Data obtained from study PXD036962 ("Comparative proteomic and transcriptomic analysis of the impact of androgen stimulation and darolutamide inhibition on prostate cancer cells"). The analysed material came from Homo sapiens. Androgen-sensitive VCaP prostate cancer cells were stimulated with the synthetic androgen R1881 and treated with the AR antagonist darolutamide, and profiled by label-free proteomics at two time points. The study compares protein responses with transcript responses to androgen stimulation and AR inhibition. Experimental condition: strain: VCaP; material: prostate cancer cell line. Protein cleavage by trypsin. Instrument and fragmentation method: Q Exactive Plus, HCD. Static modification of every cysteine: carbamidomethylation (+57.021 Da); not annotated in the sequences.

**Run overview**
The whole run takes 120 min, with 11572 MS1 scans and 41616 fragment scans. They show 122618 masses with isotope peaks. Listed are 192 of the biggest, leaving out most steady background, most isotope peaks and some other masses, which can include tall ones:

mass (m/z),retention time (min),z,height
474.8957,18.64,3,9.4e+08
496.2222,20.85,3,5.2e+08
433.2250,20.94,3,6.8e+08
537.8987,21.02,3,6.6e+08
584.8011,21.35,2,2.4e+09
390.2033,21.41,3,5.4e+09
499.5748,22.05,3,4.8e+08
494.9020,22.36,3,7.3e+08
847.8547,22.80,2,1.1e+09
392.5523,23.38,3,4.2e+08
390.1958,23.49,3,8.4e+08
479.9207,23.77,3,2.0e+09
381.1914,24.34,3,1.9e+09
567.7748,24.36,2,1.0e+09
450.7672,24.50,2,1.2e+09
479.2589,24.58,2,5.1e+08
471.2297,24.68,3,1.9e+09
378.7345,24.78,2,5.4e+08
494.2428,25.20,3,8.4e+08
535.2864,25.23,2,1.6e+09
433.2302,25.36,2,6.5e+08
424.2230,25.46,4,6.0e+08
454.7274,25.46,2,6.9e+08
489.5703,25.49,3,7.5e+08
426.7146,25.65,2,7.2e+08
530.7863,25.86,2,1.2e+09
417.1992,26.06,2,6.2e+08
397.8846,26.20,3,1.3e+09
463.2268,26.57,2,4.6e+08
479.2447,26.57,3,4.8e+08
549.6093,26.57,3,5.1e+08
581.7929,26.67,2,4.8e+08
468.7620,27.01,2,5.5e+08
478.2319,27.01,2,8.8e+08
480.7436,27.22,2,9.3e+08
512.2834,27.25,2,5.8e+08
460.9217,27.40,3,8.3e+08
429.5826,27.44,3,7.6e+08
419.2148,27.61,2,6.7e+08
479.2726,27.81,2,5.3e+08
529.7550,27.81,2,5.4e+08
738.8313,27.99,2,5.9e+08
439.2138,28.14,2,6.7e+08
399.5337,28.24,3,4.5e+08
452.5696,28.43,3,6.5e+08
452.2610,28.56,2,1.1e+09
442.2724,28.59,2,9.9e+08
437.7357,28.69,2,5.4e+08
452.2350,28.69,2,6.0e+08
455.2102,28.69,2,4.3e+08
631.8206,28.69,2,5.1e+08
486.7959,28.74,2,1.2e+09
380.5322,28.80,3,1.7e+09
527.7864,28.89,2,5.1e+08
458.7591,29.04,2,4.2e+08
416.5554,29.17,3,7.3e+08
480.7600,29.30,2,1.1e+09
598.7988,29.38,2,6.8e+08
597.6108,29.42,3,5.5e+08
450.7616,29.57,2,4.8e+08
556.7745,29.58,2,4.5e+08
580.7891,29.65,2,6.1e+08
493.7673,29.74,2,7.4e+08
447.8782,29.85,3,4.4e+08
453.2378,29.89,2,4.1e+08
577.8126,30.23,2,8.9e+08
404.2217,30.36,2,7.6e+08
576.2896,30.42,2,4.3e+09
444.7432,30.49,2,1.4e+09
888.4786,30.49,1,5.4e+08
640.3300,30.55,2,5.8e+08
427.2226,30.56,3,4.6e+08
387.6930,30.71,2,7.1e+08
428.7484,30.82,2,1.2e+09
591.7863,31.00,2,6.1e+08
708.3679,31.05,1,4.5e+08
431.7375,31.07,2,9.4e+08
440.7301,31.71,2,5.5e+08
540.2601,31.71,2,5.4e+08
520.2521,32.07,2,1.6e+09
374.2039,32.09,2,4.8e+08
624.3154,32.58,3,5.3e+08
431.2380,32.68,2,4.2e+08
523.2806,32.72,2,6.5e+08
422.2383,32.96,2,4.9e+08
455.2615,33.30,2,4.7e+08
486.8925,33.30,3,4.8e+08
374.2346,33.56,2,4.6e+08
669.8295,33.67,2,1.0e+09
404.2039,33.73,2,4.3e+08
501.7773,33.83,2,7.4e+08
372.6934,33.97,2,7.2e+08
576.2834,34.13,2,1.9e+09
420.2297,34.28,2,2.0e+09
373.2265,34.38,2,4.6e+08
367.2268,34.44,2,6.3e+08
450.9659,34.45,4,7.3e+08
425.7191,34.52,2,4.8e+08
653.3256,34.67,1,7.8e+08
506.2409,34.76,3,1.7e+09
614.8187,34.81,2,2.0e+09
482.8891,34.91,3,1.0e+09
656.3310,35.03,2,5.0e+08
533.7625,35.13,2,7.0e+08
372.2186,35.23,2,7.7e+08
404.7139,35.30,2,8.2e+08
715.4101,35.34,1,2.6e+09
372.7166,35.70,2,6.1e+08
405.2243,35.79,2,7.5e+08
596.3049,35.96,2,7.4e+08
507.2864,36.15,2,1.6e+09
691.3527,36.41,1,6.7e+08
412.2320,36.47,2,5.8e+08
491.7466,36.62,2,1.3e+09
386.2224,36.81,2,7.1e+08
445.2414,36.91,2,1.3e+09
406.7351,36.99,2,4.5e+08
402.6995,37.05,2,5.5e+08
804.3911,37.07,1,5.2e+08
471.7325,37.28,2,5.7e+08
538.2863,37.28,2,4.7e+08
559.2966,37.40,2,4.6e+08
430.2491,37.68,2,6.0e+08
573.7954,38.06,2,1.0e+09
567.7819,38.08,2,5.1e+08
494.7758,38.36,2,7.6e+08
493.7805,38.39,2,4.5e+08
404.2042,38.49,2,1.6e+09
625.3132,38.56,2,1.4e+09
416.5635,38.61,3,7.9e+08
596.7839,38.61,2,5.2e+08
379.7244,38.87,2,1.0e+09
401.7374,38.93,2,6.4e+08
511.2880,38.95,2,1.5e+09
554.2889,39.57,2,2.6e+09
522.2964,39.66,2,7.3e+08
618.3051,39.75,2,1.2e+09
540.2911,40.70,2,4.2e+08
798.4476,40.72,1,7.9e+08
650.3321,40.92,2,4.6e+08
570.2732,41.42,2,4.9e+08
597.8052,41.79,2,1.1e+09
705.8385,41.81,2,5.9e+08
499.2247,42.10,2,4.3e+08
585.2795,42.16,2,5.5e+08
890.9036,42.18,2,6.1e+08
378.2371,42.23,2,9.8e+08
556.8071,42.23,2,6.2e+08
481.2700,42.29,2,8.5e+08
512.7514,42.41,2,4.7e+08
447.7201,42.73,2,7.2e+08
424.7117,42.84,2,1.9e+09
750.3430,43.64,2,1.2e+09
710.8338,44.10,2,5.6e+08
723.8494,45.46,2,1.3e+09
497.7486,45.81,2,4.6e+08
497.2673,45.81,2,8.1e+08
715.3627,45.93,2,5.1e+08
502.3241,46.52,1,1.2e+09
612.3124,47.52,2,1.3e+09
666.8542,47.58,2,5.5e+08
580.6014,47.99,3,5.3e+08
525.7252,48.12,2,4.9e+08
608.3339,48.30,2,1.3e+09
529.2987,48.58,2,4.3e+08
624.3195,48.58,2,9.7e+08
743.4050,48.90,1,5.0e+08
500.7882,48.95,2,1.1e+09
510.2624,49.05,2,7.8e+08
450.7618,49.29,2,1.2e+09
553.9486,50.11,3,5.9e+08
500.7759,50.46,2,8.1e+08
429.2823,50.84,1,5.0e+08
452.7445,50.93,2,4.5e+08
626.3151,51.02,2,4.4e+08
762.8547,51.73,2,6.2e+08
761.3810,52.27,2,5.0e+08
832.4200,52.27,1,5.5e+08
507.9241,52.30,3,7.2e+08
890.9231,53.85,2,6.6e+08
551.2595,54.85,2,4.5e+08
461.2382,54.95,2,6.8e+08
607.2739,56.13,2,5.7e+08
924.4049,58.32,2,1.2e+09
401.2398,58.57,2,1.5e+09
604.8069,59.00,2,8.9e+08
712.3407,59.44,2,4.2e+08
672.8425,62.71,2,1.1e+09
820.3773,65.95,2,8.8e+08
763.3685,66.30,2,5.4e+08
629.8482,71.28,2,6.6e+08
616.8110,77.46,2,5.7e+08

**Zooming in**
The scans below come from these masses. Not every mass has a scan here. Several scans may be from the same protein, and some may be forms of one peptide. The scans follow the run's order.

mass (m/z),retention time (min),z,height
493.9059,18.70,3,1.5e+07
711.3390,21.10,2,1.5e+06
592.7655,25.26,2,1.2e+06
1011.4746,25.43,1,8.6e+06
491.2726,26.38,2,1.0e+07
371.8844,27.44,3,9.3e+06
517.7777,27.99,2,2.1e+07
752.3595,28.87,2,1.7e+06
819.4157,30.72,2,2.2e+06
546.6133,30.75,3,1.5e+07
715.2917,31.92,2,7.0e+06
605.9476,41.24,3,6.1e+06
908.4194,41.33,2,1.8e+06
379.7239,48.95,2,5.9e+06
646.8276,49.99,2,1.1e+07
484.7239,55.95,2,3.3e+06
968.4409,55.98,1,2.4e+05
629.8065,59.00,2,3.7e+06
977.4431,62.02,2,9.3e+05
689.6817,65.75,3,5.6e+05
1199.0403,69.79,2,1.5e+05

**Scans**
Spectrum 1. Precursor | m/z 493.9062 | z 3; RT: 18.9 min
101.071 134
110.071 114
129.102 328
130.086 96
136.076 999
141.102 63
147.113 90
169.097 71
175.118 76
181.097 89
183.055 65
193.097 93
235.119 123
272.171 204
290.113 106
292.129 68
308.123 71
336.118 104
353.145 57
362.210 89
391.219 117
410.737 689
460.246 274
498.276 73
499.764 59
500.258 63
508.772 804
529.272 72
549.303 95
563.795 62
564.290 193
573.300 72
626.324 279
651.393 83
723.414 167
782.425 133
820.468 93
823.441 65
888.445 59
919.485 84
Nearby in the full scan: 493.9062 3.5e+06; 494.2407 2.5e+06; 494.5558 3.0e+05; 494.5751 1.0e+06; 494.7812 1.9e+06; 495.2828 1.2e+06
ID: N[Deamidated]GYQPHRPPGGGGGK
Estimated confidence: 0.95
Protein: 7SK snRNA methylphosphate capping enzyme (MEPCE, Q7L2J0)
Fragment annotation: 147.113 is y_1 | 529.272 is y_7 | 626.324 is y_8 | 782.425 is y_9 | 919.485 is y_10 | 460.246 is y_10^2 | 508.772 is y_11^2 | 336.118 is b_3 | 129.102 is y_1-H2O | 130.086 is y_1-NH3 | 500.258 is y_11-NH3^2 | 564.290 is y_12-NH3^2 | 308.123 is a_3 | 235.119 is int PH | 292.129 is int YQ | 391.219 is int PHR | 101.071 is imm(Q) | 110.071 is imm(H) | 136.076 is imm(Y)

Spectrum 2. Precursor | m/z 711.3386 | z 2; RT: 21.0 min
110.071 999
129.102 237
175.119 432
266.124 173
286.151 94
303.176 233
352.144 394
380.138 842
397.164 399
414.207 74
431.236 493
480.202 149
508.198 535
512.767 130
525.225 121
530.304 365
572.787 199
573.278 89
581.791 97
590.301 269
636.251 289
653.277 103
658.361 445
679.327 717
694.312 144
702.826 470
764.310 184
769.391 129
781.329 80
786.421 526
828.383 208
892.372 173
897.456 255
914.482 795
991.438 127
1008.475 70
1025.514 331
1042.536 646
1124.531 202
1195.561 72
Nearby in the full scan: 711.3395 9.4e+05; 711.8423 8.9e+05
ID: [Gln->pyro-Glu]-QMHQQQQVQQR
Estimated confidence: 0.99
Protein: Nuclear receptor coactivator 2 (NCOA2, Q15596)
Fragment annotation: 175.119 is y_1 | 303.176 is y_2 | 431.236 is y_3 | 530.304 is y_4 | 658.361 is y_5 | 786.421 is y_6 | 914.482 is y_7 | 1042.536 is y_8 | 590.301 is y_9^2 | 380.138 is b_3 | 508.198 is b_4 | 636.251 is b_5 | 764.310 is b_6 | 892.372 is b_7 | 991.438 is b_8 | 286.151 is y_2-NH3 | 414.207 is y_3-NH3 | 769.391 is y_6-NH3 | 897.456 is y_7-NH3 | 1025.514 is y_8-NH3 | 581.791 is y_9-NH3^2 | 352.144 is a_3 | 480.202 is a_4 | 702.826 is precursor-NH3^2 | 266.124 is int HQ | 397.164 is int MHQ | 525.225 is int MHQQ | 110.071 is imm(H)

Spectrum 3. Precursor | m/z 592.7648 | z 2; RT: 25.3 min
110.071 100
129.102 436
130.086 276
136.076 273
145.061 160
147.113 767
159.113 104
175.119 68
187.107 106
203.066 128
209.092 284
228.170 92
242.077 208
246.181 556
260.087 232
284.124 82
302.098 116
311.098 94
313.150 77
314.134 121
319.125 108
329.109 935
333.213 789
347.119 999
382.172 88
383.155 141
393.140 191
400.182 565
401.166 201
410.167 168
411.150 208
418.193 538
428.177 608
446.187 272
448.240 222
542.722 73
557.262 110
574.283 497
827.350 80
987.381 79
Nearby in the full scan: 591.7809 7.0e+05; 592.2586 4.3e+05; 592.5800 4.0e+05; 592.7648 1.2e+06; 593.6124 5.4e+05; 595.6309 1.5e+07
ID: YNQEELM[Oxidation]NK
Estimated confidence: 0.55
Other possibilities: DSSGWSSSKDK as its M+1 isotope (prob. 0.05); something unlisted (prob. 0.40)
Protein: Nuclear receptor coactivator 2 (NCOA2, Q15596), if the peptide is right
Fragment annotation (first sequence): 147.113 is y_1 | 129.102 is y_1-H2O | 130.086 is y_1-NH3 | 136.076 is imm(Y)

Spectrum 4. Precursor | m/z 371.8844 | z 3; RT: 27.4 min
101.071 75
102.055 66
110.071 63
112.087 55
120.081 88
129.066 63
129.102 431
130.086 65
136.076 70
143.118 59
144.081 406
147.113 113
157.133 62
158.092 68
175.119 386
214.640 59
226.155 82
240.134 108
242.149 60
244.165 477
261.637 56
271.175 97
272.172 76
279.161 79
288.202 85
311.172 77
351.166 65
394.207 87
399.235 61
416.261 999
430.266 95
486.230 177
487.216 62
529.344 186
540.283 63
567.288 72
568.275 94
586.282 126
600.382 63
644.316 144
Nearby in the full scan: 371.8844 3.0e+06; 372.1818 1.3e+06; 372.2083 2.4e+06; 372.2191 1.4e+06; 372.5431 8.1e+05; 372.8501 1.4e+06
ID: QKEQAIGAIR
Estimated confidence: 0.99
Protein: UPF0488 protein C8orf33 (C8orf33, Q9H7E9)
Fragment annotation: 175.119 is y_1 | 288.202 is y_2 | 416.261 is y_4 | 529.344 is y_5 | 600.382 is y_6 | 158.092 is y_1-NH3 | 271.175 is y_2-NH3 | 399.235 is y_4-NH3 | 240.134 is b_2-NH3 | 120.081 is b_2-H2O^2 | 567.288 is b_5-H2O | 568.275 is b_5-NH3 | 101.071 is a_1 | 129.066 is int GA | 242.149 is int AIG | 102.055 is imm(E) | 112.087 is imm(R-NH3)

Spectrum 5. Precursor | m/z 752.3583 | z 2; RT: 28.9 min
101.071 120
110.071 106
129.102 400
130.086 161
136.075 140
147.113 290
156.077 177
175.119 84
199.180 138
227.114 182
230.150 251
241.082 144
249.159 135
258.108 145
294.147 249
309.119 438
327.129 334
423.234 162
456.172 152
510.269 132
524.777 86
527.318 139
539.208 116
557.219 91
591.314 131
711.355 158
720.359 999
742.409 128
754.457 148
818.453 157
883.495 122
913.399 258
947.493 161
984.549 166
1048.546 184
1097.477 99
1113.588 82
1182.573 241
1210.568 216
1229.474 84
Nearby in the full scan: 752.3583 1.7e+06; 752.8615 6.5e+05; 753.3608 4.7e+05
ID: [Gln->pyro-Glu]-QSQETEARPSIM[Oxidation]K
Estimated confidence: 0.99
Protein: Zinc finger protein 638 (ZNF638, Q14966)
Fragment annotation: 147.113 is y_1 | 294.147 is y_2 | 591.314 is y_5 | 818.453 is y_7 | 947.493 is y_8 | 1048.546 is y_9 | 524.777 is y_9^2 | 327.129 is b_3 | 456.172 is b_4 | 557.219 is b_5 | 913.399 is b_8 | 1097.477 is b_10 | 1210.568 is b_11 | 129.102 is y_1-H2O | 130.086 is y_1-NH3 | 230.150 is y_2-CH4SO | 527.318 is y_5-CH4SO | 754.457 is y_7-CH4SO | 883.495 is y_8-CH4SO | 984.549 is y_9-CH4SO | 1113.588 is y_10-CH4SO | 309.119 is b_3-H2O | 539.208 is b_5-H2O | 1182.573 is a_11 | 720.359 is precursor-CH4SO^2 | 258.108 is int QE | 101.071 is imm(Q)

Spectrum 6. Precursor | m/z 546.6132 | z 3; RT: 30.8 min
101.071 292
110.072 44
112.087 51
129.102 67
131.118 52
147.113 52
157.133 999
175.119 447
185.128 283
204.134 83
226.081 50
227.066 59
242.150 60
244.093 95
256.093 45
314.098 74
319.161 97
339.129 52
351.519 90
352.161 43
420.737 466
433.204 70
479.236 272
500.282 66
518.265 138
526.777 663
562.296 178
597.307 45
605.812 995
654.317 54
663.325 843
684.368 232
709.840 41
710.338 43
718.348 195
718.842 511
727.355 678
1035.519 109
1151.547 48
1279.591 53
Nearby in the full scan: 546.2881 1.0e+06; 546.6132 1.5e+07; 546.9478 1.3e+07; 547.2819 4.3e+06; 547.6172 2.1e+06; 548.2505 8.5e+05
ID: ALQDSAPDRPSPVER
Estimated confidence: 0.99
Protein: Histone-lysine N-methyltransferase EHMT1 (EHMT1, Q9H9B1)
Fragment annotation: 175.119 is y_1 | 500.282 is y_4 | 684.368 is y_6 | 420.737 is y_7^2 | 526.777 is y_9^2 | 562.296 is y_10^2 | 605.812 is y_11^2 | 663.325 is y_12^2 | 727.355 is y_13^2 | 185.128 is b_2 | 1035.519 is y_9-NH3 | 518.265 is y_9-NH3^2 | 654.317 is y_12-H2O^2 | 718.348 is y_13-H2O^2 | 718.842 is y_13-NH3^2 | 157.133 is a_2 | 242.150 is int LQ | 244.093 is int QD | 101.071 is imm(Q) | 112.087 is imm(R-NH3)

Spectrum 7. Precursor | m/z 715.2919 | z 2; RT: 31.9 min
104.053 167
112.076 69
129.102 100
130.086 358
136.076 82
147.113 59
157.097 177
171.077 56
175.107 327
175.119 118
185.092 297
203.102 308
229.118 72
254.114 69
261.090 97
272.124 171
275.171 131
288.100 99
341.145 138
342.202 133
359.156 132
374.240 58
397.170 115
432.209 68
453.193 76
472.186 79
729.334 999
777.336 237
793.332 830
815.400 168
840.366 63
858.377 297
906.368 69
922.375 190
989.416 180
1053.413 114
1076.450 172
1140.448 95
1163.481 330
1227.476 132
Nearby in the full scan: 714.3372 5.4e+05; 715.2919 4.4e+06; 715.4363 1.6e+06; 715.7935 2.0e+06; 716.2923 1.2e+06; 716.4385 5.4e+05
ID: TTSSMEPNEMM[Oxidation]R
Estimated confidence: 0.50
Other possibilities: TTSSMEPNEM[Oxidation]MR (prob. 0.50)
Protein: Serine/threonine-protein kinase MARK2 (MARK2, Q7KZI7)
Fragment annotation (first sequence): 175.119 is y_1 | 453.193 is y_3 | 793.332 is y_6 | 397.170 is y_6^2 | 922.375 is y_7 | 1053.413 is y_8 | 1140.448 is y_9 | 1227.476 is y_10 | 203.102 is b_2 | 729.334 is y_6-CH4SO | 858.377 is y_7-CH4SO | 989.416 is y_8-CH4SO | 1076.450 is y_9-CH4SO | 1163.481 is y_10-CH4SO | 185.092 is b_2-H2O | 272.124 is b_3-H2O | 359.156 is b_4-H2O | 175.107 is a_2 | 261.090 is int ME | 341.145 is int EPN | 472.186 is int MEPN | 104.053 is imm(M)

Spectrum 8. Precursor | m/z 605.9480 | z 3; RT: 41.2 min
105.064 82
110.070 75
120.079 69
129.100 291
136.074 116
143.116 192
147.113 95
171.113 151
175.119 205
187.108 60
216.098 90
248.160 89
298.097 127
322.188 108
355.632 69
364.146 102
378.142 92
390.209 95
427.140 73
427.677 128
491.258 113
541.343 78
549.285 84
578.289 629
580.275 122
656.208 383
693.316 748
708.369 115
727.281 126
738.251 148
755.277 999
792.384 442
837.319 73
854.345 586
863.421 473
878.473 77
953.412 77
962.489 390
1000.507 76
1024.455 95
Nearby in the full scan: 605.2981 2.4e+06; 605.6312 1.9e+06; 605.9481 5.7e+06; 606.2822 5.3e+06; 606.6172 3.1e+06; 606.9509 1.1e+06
ID: CHEDNVVVAVDSTTNR
Estimated confidence: 0.99
Protein: Translation initiation factor eIF2B subunit epsilon (EIF2B5, Q13144)
Fragment annotation: 175.119 is y_1 | 390.209 is y_3 | 491.258 is y_4 | 578.289 is y_5 | 693.316 is y_6 | 792.384 is y_7 | 863.421 is y_8 | 962.489 is y_9 | 298.097 is b_2 | 427.140 is b_3 | 656.208 is b_5 | 755.277 is b_6 | 378.142 is b_6^2 | 854.345 is b_7 | 427.677 is b_7^2 | 953.412 is b_8 | 1024.455 is b_9 | 738.251 is b_6-NH3 | 837.319 is b_7-NH3 | 727.281 is a_6 | 171.113 is int VA | 216.098 is int TN | 110.070 is imm(H)

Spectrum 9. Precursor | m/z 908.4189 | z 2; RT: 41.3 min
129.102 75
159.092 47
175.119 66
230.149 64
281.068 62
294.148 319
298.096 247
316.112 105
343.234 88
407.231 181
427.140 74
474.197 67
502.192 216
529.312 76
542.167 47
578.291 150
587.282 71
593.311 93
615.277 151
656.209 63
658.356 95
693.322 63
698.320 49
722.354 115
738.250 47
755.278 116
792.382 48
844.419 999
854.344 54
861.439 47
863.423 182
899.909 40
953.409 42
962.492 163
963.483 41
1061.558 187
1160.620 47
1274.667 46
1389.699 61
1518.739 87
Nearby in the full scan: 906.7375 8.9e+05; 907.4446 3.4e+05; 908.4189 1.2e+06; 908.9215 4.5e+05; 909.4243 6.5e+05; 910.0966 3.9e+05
The same neutral mass as scan 8, in a different charge state and at about the same time. Recurring here: scan 8's b_7, b_8, y_1, y_5, y_6, y_7, y_8 and y_9.
ID: CHEDNVVVAVDSTTNR
Estimated confidence: 0.99
Protein: Translation initiation factor eIF2B subunit epsilon (EIF2B5, Q13144)
Fragment annotation: 175.119 is y_1 | 578.291 is y_5 | 693.322 is y_6 | 792.382 is y_7 | 863.423 is y_8 | 962.492 is y_9 | 1061.558 is y_10 | 1160.620 is y_11 | 1274.667 is y_12 | 1389.699 is y_13 | 1518.739 is y_14 | 298.096 is b_2 | 427.140 is b_3 | 542.167 is b_4 | 656.209 is b_5 | 755.278 is b_6 | 854.344 is b_7 | 953.409 is b_8 | 738.250 is b_6-NH3 | 899.909 is precursor-NH3^2

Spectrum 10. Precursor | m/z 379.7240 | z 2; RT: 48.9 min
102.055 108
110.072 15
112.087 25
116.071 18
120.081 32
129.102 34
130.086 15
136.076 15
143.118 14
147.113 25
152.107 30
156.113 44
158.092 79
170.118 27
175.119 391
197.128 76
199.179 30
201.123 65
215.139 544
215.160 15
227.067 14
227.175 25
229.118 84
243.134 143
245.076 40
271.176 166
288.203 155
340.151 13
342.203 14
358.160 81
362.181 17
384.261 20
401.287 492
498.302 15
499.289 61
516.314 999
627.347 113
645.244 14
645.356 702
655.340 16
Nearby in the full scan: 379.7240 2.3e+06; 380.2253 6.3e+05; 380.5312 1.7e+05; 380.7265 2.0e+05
ID: unidentified

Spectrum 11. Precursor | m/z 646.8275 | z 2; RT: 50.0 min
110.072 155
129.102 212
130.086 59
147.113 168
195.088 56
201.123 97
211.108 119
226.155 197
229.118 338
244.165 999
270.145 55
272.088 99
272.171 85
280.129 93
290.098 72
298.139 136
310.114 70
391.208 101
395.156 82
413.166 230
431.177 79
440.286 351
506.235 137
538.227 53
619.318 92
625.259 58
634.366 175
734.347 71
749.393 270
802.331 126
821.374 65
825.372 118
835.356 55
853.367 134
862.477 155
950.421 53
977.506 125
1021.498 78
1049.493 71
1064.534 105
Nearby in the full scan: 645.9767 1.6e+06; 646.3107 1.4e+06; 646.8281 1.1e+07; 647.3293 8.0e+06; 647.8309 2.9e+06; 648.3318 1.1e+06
ID: [Formyl]-ISSDLDGHPVPK
Estimated confidence: 0.85
Other possibilities: something unlisted (prob. 0.15)
Protein: Transketolase (TKT, P29401)
Fragment annotation: 147.113 is y_1 | 244.165 is y_2 | 440.286 is y_4 | 634.366 is y_6 | 749.393 is y_7 | 862.477 is y_8 | 977.506 is y_9 | 1064.534 is y_10 | 229.118 is b_2 | 431.177 is b_4 | 853.367 is b_8 | 950.421 is b_9 | 1049.493 is b_10 | 129.102 is y_1-H2O | 130.086 is y_1-NH3 | 226.155 is y_2-H2O | 211.108 is b_2-H2O | 298.139 is b_3-H2O | 413.166 is b_4-H2O | 835.356 is b_8-H2O | 201.123 is a_2 | 825.372 is a_8 | 1021.498 is a_10 | 195.088 is int GH | 272.088 is int SSD-H2O | 290.098 is int SSD | 310.114 is int DGH | 391.208 is int GHPV | 110.072 is imm(H)

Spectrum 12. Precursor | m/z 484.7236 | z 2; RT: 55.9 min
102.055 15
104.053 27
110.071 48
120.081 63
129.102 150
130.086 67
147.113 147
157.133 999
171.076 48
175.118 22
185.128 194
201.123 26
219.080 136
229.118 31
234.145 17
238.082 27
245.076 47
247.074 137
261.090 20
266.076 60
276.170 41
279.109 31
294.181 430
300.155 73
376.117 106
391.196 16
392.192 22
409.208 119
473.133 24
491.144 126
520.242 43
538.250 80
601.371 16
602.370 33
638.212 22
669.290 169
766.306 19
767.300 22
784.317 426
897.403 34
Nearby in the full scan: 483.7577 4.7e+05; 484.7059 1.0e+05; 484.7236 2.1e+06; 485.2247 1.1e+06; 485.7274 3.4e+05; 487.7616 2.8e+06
ID: AIS[Formyl]DEMFK
Estimated confidence: 0.90
Protein: Dystonin (DST, Q03001)
Fragment annotation: 147.113 is y_1 | 294.181 is y_2 | 669.290 is y_5 | 784.317 is y_6 | 897.403 is y_7 | 185.128 is b_2 | 300.155 is b_3 | 129.102 is y_1-H2O | 130.086 is y_1-NH3 | 276.170 is y_2-H2O | 766.306 is y_6-H2O | 157.133 is a_2 | 201.123 is int IS[Formyl]-CO | 229.118 is int IS[Formyl] | 245.076 is int DE | 261.090 is int EM | 376.117 is int DEM | 491.144 is int S[Formyl]DEM | 102.055 is imm(E) | 104.053 is imm(M) | 120.081 is imm(F)

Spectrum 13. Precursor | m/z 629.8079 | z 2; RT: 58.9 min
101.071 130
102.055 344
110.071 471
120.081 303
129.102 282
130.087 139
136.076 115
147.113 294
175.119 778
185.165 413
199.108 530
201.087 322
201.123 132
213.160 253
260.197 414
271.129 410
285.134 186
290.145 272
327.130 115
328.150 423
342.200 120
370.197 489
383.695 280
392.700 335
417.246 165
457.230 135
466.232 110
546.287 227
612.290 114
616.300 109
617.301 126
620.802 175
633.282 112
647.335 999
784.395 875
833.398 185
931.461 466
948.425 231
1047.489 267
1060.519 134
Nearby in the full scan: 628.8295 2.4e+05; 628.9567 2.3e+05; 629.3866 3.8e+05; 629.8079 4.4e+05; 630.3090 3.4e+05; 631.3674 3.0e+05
ID: [Formyl]-VAEFHTELER
Estimated confidence: 0.90
Protein: 26S proteasome non-ATPase regulatory subunit 8 (PSMD8, P48556)
Fragment annotation: 175.119 is y_1 | 417.246 is y_3 | 546.287 is y_4 | 647.335 is y_5 | 784.395 is y_6 | 392.700 is y_6^2 | 931.461 is y_7 | 466.232 is y_7^2 | 199.108 is b_2 | 328.150 is b_3 | 383.695 is y_6-H2O^2 | 457.230 is y_7-H2O^2 | 620.802 is precursor-H2O^2 | 201.087 is int AE | 285.134 is int FH | 102.055 is imm(E) | 110.071 is imm(H) | 120.081 is imm(F)

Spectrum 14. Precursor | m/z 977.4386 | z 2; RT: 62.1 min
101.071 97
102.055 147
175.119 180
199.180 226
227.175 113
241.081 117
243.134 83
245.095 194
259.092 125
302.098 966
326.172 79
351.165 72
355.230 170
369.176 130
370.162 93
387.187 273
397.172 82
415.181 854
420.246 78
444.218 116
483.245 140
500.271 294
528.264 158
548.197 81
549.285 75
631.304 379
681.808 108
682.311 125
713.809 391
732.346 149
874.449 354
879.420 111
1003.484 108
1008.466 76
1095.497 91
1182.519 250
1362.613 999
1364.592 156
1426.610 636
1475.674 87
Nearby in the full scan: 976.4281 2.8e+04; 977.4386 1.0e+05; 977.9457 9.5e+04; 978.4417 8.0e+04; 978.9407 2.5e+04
ID: N[Deamidated]GEIIPM[Oxidation]SSEFTPETER
Estimated confidence: 0.98
Protein: Protein phosphatase 1H (PPM1H, Q9ULR3)
Fragment annotation: 175.119 is y_1 | 631.304 is y_5 | 732.346 is y_6 | 879.420 is y_7 | 1008.466 is y_8 | 1095.497 is y_9 | 1182.519 is y_10 | 1426.610 is y_12 | 713.809 is y_12^2 | 302.098 is b_3 | 415.181 is b_4 | 528.264 is b_5 | 1362.613 is y_12-CH4SO | 681.808 is y_12-CH4SO^2 | 397.172 is b_4-H2O | 387.187 is a_4 | 500.271 is a_5 | 199.180 is int II-CO | 227.175 is int II | 243.134 is int EI | 245.095 is int PM[Oxidation] | 102.055 is imm(E) | 682.311 is y_12-CH4SO^2 M+1

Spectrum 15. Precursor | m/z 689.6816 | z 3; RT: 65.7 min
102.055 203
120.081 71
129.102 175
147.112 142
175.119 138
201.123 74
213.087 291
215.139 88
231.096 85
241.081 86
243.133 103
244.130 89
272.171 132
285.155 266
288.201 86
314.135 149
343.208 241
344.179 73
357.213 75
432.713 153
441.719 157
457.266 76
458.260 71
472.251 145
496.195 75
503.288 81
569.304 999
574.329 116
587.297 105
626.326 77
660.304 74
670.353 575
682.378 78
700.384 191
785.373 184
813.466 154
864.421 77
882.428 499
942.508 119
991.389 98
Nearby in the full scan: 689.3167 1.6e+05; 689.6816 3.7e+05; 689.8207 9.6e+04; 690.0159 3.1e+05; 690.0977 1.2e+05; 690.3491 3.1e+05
ID: DKLTELLEENPDTPEAPR
Estimated confidence: 0.99
Protein: Dystonin (DST, Q03001)
Fragment annotation: 175.119 is y_1 | 272.171 is y_2 | 343.208 is y_3 | 472.251 is y_4 | 569.304 is y_5 | 285.155 is y_5^2 | 670.353 is y_6 | 785.373 is y_7 | 882.428 is y_8 | 441.719 is y_8^2 | 244.130 is b_2 | 357.213 is b_3 | 458.260 is b_4 | 587.297 is b_5 | 700.384 is b_6 | 813.466 is b_7 | 942.508 is b_8 | 864.421 is y_8-H2O | 432.713 is y_8-H2O^2 | 682.378 is b_6-H2O | 213.087 is int PD | 215.139 is int LT | 231.096 is int TE | 243.133 is int EL | 314.135 is int PDT | 344.179 is int LTE | 457.266 is int LTEL | 102.055 is imm(E)

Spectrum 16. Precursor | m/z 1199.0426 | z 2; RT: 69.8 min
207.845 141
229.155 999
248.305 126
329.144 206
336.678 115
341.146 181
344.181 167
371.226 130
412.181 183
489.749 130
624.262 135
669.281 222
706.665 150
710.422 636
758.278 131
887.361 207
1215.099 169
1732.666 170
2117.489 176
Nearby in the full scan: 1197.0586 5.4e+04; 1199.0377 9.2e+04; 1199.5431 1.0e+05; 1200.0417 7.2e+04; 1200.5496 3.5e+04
ID: [Gln->pyro-Glu]-QASAAQEAQEDGLPDTSSAAAADPL
Estimated confidence: 0.60
Other possibilities: something unlisted (prob. 0.40)
Protein: Histone-lysine N-methyltransferase EHMT1 (EHMT1, Q9H9B1), if the peptide is right
Fragment annotation: 229.155 is y_2 | 344.181 is y_3 | 341.146 is b_4 | 412.181 is b_5 | 669.281 is b_7 | 329.144 is int AQE

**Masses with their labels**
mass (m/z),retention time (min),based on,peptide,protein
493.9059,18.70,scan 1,N[Deamidated]GYQPHRPPGGGGGK,MEPCE
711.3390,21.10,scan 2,[Gln->pyro-Glu]-QMHQQQQVQQR,NCOA2
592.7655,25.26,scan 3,YNQEELM[Oxidation]NK (uncertain),"NCOA2, if the peptide is right"
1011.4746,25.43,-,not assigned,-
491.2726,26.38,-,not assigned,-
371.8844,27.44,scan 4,QKEQAIGAIR,C8orf33
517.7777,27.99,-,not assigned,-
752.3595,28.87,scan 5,[Gln->pyro-Glu]-QSQETEARPSIM[Oxidation]K,ZNF638
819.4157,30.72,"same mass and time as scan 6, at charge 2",ALQDSAPDRPSPVER,EHMT1
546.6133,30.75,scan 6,ALQDSAPDRPSPVER,EHMT1
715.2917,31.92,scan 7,TTSSMEPNEMM[Oxidation]R (site uncertain),MARK2
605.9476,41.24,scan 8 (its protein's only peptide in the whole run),CHEDNVVVAVDSTTNR,EIF2B5 (rests on one peptide)
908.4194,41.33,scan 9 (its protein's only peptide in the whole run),CHEDNVVVAVDSTTNR,EIF2B5 (rests on one peptide)
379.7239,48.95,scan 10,not assigned,-
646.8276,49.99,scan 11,[Formyl]-ISSDLDGHPVPK,TKT
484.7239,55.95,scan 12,AIS[Formyl]DEMFK,DST
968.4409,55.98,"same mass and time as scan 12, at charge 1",AIS[Formyl]DEMFK,DST
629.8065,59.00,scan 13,[Formyl]-VAEFHTELER,PSMD8
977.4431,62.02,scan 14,N[Deamidated]GEIIPM[Oxidation]SSEFTPETER,PPM1H
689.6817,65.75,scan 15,DKLTELLEENPDTPEAPR,DST
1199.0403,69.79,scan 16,[Gln->pyro-Glu]-QASAAQEAQEDGLPDTSSAAAADPL (uncertain),"EHMT1, if the peptide is right"

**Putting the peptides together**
- Scans 12 and 15: 2 peptides of Dystonin (DST, Q03001). These scans cover residues 1241-1248 and 4577-4594 of its 7570 residues.